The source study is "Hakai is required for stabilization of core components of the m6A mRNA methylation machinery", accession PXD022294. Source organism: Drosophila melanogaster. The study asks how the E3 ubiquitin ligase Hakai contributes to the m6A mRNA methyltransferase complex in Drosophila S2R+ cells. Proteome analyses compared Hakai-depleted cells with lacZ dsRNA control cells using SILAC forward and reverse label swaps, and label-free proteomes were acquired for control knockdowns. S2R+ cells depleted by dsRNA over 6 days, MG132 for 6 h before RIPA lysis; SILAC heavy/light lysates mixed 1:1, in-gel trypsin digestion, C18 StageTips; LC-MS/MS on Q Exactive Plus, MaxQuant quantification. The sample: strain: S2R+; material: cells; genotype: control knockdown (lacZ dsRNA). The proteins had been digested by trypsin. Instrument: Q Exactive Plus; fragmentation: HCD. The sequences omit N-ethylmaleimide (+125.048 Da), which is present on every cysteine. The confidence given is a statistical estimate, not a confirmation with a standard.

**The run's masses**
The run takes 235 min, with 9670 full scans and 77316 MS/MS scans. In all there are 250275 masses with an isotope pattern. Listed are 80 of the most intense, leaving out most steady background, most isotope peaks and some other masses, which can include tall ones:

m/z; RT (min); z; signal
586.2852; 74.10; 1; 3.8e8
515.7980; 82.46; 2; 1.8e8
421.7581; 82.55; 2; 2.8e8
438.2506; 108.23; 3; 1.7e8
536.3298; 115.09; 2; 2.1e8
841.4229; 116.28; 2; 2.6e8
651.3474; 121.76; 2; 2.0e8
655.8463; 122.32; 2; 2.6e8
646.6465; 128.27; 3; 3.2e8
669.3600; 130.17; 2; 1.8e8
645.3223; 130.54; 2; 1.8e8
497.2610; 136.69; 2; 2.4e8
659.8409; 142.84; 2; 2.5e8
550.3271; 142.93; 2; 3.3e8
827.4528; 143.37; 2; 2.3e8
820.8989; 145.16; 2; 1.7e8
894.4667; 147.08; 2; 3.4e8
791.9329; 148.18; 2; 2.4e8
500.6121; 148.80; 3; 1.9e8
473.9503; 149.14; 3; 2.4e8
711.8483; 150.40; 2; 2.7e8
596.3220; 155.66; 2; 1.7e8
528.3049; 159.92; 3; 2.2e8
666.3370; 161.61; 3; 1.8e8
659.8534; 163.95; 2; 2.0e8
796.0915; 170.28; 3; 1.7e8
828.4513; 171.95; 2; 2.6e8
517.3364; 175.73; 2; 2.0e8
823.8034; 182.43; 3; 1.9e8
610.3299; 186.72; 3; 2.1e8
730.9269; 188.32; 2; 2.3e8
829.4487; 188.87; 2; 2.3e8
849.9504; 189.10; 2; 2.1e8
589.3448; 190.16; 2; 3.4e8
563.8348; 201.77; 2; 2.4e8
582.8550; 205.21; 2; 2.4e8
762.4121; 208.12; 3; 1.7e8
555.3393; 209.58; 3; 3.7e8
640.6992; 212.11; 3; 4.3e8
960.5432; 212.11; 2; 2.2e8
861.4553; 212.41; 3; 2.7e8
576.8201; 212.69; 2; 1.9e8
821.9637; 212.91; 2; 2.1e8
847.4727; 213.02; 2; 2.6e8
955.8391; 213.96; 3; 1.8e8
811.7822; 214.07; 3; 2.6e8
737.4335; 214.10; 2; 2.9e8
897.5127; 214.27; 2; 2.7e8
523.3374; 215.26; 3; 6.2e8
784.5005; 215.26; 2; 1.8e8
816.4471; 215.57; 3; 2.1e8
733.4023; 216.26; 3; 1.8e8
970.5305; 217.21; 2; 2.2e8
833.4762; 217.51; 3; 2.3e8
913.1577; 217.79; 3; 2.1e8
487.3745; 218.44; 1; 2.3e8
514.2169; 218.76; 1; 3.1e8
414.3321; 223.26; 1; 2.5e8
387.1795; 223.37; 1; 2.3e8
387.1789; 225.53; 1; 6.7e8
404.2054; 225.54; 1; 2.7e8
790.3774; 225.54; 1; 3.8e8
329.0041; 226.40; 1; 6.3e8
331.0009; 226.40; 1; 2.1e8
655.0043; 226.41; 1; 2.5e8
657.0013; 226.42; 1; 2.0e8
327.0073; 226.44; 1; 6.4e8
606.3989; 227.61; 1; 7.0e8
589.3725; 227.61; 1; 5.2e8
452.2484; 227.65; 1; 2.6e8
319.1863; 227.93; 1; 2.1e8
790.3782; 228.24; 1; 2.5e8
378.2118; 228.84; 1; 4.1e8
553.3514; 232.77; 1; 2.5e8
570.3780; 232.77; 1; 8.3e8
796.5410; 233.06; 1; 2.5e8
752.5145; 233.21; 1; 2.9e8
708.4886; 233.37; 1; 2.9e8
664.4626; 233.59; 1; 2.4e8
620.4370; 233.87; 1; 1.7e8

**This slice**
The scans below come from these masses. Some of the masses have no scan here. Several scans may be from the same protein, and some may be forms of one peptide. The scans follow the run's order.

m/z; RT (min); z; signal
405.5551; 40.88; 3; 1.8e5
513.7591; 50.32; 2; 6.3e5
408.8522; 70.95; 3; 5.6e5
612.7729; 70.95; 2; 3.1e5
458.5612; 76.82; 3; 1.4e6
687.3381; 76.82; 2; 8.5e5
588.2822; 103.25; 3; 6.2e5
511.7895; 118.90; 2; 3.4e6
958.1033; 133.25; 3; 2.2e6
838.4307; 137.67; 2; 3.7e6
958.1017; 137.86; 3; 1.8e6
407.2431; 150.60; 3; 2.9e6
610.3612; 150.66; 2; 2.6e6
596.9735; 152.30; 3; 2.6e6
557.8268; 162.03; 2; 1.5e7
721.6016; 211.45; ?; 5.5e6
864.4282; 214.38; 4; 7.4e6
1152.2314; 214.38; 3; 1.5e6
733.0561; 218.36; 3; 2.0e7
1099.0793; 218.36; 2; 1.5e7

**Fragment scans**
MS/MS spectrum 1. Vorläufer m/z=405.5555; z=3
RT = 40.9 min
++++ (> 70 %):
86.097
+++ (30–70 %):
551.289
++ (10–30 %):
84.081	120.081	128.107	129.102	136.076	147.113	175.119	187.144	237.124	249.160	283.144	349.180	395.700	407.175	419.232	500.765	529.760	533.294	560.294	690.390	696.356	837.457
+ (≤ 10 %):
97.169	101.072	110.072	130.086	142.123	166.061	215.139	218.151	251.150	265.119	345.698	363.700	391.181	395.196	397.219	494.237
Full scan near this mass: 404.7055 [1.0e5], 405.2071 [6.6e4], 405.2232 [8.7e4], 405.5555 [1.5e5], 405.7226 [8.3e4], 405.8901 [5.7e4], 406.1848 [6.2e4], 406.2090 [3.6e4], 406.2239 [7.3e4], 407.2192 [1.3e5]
First choice: ITYFGSDKKR, probability 0.99
Peak annotations:
mz,ion
175.119,y1
690.390,y6
345.698,y6(2+)
837.457,y7
419.232,y7(2+)
500.765,y8(2+)
551.289,y9(2+)
215.139,b2
187.144,a2
237.124,int(TY-CO)
265.119,int(TY)
84.081,immonium K-NH3
86.097,immonium L/I
120.081,immonium F
136.076,immonium Y

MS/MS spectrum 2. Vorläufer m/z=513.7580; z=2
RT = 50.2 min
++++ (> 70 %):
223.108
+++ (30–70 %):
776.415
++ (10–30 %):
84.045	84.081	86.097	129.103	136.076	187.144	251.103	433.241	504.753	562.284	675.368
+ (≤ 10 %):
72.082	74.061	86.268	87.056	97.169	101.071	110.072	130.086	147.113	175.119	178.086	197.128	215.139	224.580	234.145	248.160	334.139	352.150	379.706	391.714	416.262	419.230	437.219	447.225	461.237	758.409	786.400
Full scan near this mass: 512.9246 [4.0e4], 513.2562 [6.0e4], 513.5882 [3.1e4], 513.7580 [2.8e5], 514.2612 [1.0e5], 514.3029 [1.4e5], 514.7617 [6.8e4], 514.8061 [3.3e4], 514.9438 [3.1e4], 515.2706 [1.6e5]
First choice: SYTLEGQTK, probability 0.99
Peak annotations:
mz,ion
147.113,y1
248.160,y2
433.241,y4
562.284,y5
675.368,y6
776.415,y7
251.103,b2
352.150,b3
129.103,y1-H2O
130.086,y1-NH3
758.409,y7-H2O
379.706,y7-H2O(2+)
461.237,y8-H2O(2+)
334.139,b3-H2O
447.225,b4-H2O
223.108,a2
504.753,p-H2O(2+)
187.144,int(TL-CO)
197.128,int(TL-H2O)
215.139,int(TL)
74.061,immonium T
84.045,immonium E-H2O
84.081,immonium K-NH3
86.097,immonium L/I
101.071,immonium Q
136.076,immonium Y

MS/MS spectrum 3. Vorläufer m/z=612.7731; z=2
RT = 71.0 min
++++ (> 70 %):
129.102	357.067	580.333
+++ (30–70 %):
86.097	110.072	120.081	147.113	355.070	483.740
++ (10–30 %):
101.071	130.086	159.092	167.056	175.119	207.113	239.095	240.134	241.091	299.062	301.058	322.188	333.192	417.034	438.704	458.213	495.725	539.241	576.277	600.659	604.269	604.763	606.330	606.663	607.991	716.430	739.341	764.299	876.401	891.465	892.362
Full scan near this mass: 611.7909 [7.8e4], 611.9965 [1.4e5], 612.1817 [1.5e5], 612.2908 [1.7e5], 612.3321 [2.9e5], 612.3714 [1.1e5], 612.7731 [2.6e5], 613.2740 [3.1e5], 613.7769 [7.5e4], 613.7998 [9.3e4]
First choice: FSNHYDQWK, probability 0.99
Peak annotations:
mz,ion
147.113,y1
333.192,y2
576.277,y4
739.341,y5
876.401,y6
438.704,y6(2+)
495.725,y7(2+)
539.241,y8(2+)
764.299,b6
892.362,b7
129.102,y1-H2O
130.086,y1-NH3
207.113,a2
101.071,immonium Q
110.072,immonium H
120.081,immonium F
159.092,immonium W

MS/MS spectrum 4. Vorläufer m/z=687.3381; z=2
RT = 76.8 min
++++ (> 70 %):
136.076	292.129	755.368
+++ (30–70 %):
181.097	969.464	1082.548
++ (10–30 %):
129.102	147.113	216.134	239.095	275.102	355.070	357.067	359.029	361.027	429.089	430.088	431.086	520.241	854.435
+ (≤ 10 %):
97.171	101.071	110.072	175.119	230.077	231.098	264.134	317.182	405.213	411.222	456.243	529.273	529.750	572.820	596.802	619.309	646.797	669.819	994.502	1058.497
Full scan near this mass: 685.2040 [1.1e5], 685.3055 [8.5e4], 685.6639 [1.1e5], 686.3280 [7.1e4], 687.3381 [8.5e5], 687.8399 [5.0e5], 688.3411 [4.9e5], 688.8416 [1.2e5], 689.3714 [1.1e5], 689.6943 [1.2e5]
First choice: YQLDVPESHASK, probability 0.99
Peak annotations:
mz,ion
147.113,y1
529.273,y5
755.368,y7
854.435,y8
969.464,y9
1082.548,y10
292.129,b2
405.213,b3
520.241,b4
619.309,b5
129.102,y1-H2O
216.134,y2-H2O
596.802,y11-H2O(2+)
275.102,b2-NH3
264.134,a2
456.243,int(QLDV)
101.071,immonium Q
110.072,immonium H
136.076,immonium Y

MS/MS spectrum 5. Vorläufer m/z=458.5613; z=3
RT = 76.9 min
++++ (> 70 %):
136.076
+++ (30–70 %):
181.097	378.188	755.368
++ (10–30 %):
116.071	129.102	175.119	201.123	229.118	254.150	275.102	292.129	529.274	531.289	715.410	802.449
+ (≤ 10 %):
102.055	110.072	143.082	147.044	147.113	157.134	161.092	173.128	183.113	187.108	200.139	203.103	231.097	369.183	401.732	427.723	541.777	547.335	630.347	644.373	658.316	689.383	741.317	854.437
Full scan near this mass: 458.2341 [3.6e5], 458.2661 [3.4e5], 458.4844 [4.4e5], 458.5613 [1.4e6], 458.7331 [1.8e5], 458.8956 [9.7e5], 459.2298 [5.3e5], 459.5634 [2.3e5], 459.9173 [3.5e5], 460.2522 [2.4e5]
Same neutral mass as scan 4, in a different charge state and at about the same time. Recurring here: scan 4's b2, y1, y5, y7 and y8.
First choice: YQLDVPESHASK, probability 0.99
Peak annotations:
mz,ion
147.113,y1
529.274,y5
658.316,y6
755.368,y7
378.188,y7(2+)
854.437,y8
427.723,y8(2+)
541.777,y10(2+)
292.129,b2
129.102,y1-H2O
369.183,y7-H2O(2+)
275.102,b2-NH3
201.123,int(LD-CO)
229.118,int(LD)
102.055,immonium E
110.072,immonium H
136.076,immonium Y

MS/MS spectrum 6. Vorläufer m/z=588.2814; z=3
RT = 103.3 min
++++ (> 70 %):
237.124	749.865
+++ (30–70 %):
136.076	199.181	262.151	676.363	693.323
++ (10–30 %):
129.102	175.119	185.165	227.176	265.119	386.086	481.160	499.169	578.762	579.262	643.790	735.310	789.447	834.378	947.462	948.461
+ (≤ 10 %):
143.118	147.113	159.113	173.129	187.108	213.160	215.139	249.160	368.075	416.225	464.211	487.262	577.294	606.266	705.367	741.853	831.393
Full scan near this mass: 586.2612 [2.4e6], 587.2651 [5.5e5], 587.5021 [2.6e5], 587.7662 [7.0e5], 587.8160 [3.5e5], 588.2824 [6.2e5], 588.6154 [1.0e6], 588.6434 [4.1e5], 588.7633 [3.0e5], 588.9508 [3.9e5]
First choice: TYLVEQERHFGCR, probability 0.95
Peak annotations:
mz,ion
175.119,y1
579.262,y8(2+)
643.790,y9(2+)
693.323,y10(2+)
749.865,y11(2+)
831.393,y12(2+)
265.119,b2
237.124,a2
185.165,int(LV-CO)
213.160,int(LV)
136.076,immonium Y

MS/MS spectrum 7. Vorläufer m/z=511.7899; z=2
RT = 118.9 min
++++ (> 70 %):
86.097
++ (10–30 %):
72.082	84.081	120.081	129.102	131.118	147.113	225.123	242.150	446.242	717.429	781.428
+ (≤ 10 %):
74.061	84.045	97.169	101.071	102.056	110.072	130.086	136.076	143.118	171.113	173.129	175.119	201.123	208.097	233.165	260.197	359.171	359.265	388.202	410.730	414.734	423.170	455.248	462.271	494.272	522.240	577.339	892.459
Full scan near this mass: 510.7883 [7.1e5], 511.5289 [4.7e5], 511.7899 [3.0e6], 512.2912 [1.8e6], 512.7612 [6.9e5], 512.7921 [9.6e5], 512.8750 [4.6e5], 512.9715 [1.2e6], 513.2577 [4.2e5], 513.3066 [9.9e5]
First choice: LQGFM(ox)AVLK, probability 0.99
Peak annotations:
mz,ion
147.113,y1
260.197,y2
359.265,y3
577.339,y5
781.428,y7
455.248,y8(2+)
242.150,b2
446.242,b4
129.102,y1-H2O
130.086,y1-NH3
717.429,y7-CH4SO
892.459,y8-NH3
225.123,b2-NH3
143.118,int(AV-CO)
171.113,int(AV)
423.170,int(GFM(ox)A)
72.082,immonium V
84.045,immonium Q-NH3
84.081,immonium K-NH3
86.097,immonium L/I
101.071,immonium Q
120.081,immonium F

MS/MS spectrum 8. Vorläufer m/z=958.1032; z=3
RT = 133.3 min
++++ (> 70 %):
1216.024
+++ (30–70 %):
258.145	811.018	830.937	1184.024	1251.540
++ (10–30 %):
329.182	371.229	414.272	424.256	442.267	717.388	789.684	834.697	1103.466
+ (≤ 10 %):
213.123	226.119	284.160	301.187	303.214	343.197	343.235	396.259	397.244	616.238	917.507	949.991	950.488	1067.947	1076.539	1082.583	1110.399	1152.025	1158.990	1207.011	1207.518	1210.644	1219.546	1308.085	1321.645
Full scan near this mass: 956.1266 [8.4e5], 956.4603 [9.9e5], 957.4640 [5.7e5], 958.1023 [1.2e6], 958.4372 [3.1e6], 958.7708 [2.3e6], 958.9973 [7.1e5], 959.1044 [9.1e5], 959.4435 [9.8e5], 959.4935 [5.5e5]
First choice: TGVIAPQAGM(diox)DAEYDAAM(ox)DSIGEVEKR, probability 0.35 / something unlisted, probability 0.65
Peak annotations:
mz,ion
303.214,y2
717.388,y6
917.507,y8
1321.645,y12
1067.947,y19(2+)
1103.466,y20(2+)
1216.024,y22(2+)
1251.540,y23(2+)
1308.085,y24(2+)
258.145,b3
371.229,b4
442.267,b5
1158.990,y21-NH3(2+)
1184.024,y22-CH4SO(2+)
1207.011,y22-H2O(2+)
1207.518,y22-NH3(2+)
1219.546,y23-CH4SO(2+)
424.256,b5-H2O
343.235,a4
414.272,a5
226.119,int(PQ)

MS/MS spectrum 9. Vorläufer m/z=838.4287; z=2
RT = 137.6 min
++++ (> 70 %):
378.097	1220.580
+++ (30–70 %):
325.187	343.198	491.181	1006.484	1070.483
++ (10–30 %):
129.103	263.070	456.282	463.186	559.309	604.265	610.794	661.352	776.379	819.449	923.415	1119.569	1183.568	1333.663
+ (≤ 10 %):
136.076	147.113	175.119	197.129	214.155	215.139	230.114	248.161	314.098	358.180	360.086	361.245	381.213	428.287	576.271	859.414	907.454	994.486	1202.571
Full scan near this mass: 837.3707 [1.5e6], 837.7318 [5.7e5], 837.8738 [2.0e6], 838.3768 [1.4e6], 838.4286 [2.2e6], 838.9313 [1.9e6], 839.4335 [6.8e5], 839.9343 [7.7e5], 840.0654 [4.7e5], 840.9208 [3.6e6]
First choice: ITQLPESGGSFPDLSK, probability 0.90
Peak annotations:
mz,ion
147.113,y1
559.309,y5
907.454,y9
994.486,y10
1220.580,y12
610.794,y12(2+)
1333.663,y13
215.139,b2
343.198,b3
456.282,b4
129.103,y1-H2O
776.379,y7-NH3
1202.571,y12-H2O
197.129,b2-H2O
325.187,b3-H2O
428.287,a4
Another precursor seems to contribute: M(ox)DDLIFM(ox)DNGELTK/2 at m/z 837.37, with y2 248.161, b2 263.070, y3 361.245, b3 378.097, b4 491.181, b5 604.265, y6 661.352, y8 923.415, y9 1070.483, y10 1183.568

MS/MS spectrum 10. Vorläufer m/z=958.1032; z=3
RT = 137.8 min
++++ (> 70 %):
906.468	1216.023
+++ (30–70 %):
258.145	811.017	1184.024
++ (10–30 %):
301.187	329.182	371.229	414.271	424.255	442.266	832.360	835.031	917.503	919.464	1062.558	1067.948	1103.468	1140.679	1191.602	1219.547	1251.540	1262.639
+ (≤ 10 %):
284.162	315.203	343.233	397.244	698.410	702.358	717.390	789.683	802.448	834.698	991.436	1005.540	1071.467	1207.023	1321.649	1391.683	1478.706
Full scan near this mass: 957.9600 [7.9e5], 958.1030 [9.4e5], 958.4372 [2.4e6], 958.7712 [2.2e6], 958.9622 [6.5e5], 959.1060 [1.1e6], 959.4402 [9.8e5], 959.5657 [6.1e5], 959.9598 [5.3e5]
First choice: TGVIAPQAGM(diox)DAEYDAAM(ox)DSIGEVEKR, probability 0.35 / something unlisted, probability 0.65
Peak annotations:
mz,ion
717.390,y6
917.503,y8
1321.649,y12
1067.948,y19(2+)
1103.468,y20(2+)
1216.023,y22(2+)
1251.540,y23(2+)
258.145,b3
371.229,b4
442.266,b5
1071.467,y20-CH4SO(2+)
1184.024,y22-CH4SO(2+)
1207.023,y22-H2O(2+)
1219.547,y23-CH4SO(2+)
424.255,b5-H2O
343.233,a4
414.271,a5

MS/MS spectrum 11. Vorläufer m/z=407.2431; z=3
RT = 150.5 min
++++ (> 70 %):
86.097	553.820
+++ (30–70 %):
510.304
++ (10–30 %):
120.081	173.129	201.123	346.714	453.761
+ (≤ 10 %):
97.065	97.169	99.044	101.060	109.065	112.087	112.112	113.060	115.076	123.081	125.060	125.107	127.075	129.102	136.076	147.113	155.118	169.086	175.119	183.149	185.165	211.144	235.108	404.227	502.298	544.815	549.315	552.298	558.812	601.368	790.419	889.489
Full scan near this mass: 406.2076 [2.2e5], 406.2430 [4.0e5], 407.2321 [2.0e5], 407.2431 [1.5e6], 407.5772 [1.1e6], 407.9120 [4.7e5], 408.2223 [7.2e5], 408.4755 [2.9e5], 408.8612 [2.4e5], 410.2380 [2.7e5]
First choice: LSLVDRIFTR, probability 0.99
Peak annotations:
mz,ion
175.119,y1
346.714,y5(2+)
404.227,y6(2+)
453.761,y7(2+)
510.304,y8(2+)
553.820,y9(2+)
201.123,b2
790.419,y6-NH3
889.489,y7-NH3
544.815,y9-H2O(2+)
173.129,a2
86.097,immonium L/I
112.087,immonium R-NH3
120.081,immonium F

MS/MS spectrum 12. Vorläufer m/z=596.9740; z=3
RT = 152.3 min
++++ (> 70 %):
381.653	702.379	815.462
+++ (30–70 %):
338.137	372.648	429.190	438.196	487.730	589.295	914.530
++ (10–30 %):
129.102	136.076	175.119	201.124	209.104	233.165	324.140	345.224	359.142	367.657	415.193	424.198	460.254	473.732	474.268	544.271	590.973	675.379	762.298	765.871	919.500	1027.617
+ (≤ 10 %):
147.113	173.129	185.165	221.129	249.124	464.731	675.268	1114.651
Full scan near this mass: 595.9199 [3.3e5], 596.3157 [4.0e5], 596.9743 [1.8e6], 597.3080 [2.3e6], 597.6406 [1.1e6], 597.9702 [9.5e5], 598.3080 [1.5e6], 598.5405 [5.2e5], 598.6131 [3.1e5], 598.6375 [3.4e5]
First choice: HATCHSLVLLDELGR, probability 0.99
Peak annotations:
mz,ion
175.119,y1
345.224,y3
474.268,y4
589.295,y5
702.379,y6
815.462,y7
914.530,y8
1027.617,y9
1114.651,y10
209.104,b2
675.268,b5
338.137,b5(2+)
762.298,b6
381.653,b6(2+)
438.196,b7(2+)
487.730,b8(2+)
544.271,b9(2+)
372.648,b6-H2O(2+)
429.190,b7-H2O(2+)
590.973,p-H2O(3+)
173.129,int(SL-CO)
201.124,int(SL)

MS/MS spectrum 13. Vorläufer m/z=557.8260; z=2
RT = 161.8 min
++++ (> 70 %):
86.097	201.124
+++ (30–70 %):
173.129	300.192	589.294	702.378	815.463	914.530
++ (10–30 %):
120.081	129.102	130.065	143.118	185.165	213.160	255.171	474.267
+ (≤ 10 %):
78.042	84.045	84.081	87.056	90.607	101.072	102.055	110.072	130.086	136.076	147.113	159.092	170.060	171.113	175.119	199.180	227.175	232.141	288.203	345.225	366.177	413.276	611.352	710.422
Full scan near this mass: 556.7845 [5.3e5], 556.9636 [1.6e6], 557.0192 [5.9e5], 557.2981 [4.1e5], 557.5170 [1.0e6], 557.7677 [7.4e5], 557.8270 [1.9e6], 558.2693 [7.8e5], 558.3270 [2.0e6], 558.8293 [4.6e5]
First choice: SLVIIDELGR, probability 0.50 / SLVLLDELGR, probability 0.50
Leucine and isoleucine cannot be told apart here.
Peak annotations, assuming the first:
mz,ion
175.119,y1
232.141,y2
345.225,y3
474.267,y4
589.294,y5
702.378,y6
815.463,y7
914.530,y8
201.124,b2
300.192,b3
413.276,b4
173.129,a2
143.118,int(LG-CO)
171.113,int(LG)
185.165,int(LV-CO)
199.180,int(II-CO)
213.160,int(LV)
227.175,int(II)
84.045,immonium E-H2O
86.097,immonium L/I
102.055,immonium E

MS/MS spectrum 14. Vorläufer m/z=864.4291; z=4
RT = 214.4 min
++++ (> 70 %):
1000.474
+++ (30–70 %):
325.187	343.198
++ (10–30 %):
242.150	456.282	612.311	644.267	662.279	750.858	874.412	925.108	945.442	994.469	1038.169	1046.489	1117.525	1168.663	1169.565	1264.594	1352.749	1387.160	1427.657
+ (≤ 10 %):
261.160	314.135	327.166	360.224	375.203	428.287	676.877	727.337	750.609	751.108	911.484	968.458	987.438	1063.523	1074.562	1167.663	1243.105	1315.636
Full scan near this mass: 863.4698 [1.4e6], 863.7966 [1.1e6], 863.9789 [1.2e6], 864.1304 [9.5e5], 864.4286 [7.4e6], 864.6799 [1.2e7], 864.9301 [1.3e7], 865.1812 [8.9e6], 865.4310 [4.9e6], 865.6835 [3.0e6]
First choice: ITQLPESGGSFPDLSKELQYFATAFDHDAAAK, probability 0.90
Peak annotations:
mz,ion
360.224,y4
612.311,y6
727.337,y7
874.412,y8
945.442,y9
1046.489,y10
1117.525,y11
1264.594,y12
1427.657,y13
1063.523,y19(2+)
1243.105,y22(2+)
1387.160,y26(2+)
925.108,y26(3+)
1000.474,y28(3+)
1038.169,y29(3+)
343.198,b3
456.282,b4
325.187,b3-H2O
428.287,a4
242.150,int(QL)
314.135,int(PES)

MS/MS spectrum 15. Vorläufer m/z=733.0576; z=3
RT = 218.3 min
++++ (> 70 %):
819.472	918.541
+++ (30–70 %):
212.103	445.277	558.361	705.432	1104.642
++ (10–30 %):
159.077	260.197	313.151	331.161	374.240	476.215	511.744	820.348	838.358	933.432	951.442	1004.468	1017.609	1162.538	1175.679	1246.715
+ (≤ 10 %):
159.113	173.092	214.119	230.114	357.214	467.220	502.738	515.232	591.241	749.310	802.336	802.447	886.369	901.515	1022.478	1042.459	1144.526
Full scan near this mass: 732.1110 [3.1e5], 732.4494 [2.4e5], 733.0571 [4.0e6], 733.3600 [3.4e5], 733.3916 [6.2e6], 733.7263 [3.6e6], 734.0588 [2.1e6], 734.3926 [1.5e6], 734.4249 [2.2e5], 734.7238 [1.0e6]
First choice: GTATYDGTAIAASVVNFLANLK, probability 0.99
Peak annotations:
mz,ion
260.197,y2
374.240,y3
445.277,y4
558.361,y5
705.432,y6
819.472,y7
918.541,y8
1017.609,y9
1104.642,y10
1175.679,y11
1246.715,y12
159.077,b2
230.114,b3
331.161,b4
838.358,b9
951.442,b10
1022.478,b11
357.214,y3-NH3
802.447,y7-NH3
901.515,y8-NH3
212.103,b3-H2O
313.151,b4-H2O
476.215,b5-H2O
591.241,b6-H2O
749.310,b8-H2O
820.348,b9-H2O
933.432,b10-H2O
1004.468,b11-H2O
1162.538,b13-H2O
173.092,int(TA)
214.119,int(VN)

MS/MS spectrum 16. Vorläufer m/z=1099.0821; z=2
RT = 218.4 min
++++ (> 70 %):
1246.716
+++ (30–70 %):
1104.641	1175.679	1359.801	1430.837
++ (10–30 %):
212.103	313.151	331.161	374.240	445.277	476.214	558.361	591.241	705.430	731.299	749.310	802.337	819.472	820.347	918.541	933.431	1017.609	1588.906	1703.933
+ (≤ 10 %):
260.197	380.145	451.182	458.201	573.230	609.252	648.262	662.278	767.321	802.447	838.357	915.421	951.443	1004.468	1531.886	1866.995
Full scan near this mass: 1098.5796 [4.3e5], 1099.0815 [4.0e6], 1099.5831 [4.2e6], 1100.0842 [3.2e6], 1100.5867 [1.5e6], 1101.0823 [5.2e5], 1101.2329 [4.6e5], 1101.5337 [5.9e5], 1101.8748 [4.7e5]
The same neutral mass as scan 15, at another charge and at about the same time. Recurring here: scan 15's y5, y6, y7, y8, y9, y10, y11 and y12.
First choice: GTATYDGTAIAASVVNFLANLK, probability 0.99
Peak annotations:
mz,ion
260.197,y2
374.240,y3
445.277,y4
558.361,y5
705.430,y6
819.472,y7
918.541,y8
1017.609,y9
1104.641,y10
1175.679,y11
1246.716,y12
1359.801,y13
1430.837,y14
1531.886,y15
1588.906,y16
1703.933,y17
1866.995,y18
331.161,b4
609.252,b6
767.321,b8
838.357,b9
951.443,b10
802.447,y7-NH3
212.103,b3-H2O
313.151,b4-H2O
476.214,b5-H2O
591.241,b6-H2O
648.262,b7-H2O
749.310,b8-H2O
820.347,b9-H2O
933.431,b10-H2O
1004.468,b11-H2O
380.145,int(TYD)
451.182,int(ATYD)

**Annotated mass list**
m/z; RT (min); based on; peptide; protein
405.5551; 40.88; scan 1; ITYFGSDKKR; Msh6
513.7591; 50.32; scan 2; SYTLEGQTK; Msh6
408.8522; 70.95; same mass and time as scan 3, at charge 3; FSNHYDQWK; Msh6
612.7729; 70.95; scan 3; FSNHYDQWK; Msh6
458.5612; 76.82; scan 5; YQLDVPESHASK; Msh6
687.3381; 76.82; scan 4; YQLDVPESHASK; Msh6
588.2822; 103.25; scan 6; TYLVEQERHFGCR; Msh6
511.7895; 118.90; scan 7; LQGFM(ox)AVLK; Msh6
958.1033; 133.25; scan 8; TGVIAPQAGM(diox)DAEYDAAM(ox)DSIGEVEKR (only a guess); Msh6, if the peptide is right
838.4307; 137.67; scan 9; ITQLPESGGSFPDLSK; Msh6
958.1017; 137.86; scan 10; TGVIAPQAGM(diox)DAEYDAAM(ox)DSIGEVEKR (only a guess); Msh6, if the peptide is right
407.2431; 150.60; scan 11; LSLVDRIFTR; Msh6
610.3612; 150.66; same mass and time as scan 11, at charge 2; LSLVDRIFTR; Msh6
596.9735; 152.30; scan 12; HATCHSLVLLDELGR; Msh6
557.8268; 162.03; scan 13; SLVIIDELGR (I or L uncertain); Msh6 (or a close relative)
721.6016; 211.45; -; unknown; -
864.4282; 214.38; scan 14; ITQLPESGGSFPDLSKELQYFATAFDHDAAAK; Msh6
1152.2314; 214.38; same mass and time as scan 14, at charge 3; ITQLPESGGSFPDLSKELQYFATAFDHDAAAK; Msh6
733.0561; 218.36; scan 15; GTATYDGTAIAASVVNFLANLK; Msh6
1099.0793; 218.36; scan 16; GTATYDGTAIAASVVNFLANLK; Msh6

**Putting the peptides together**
- Scans 1, 2, 3, 4, 5, 6, 7, 9, 11, 12, 13, 14, 15 and 16: 12 peptides of Probable DNA mismatch repair protein Msh6 (Msh6, Q9VUM0). These scans cover residues 696-704, 727-758, 788-822, 826-834, 876-884, 991-1000 and 1027-1063 of its 1190 residues. 1 of the peptides could also come from a close relative. Scans 8 and 10 may belong here too.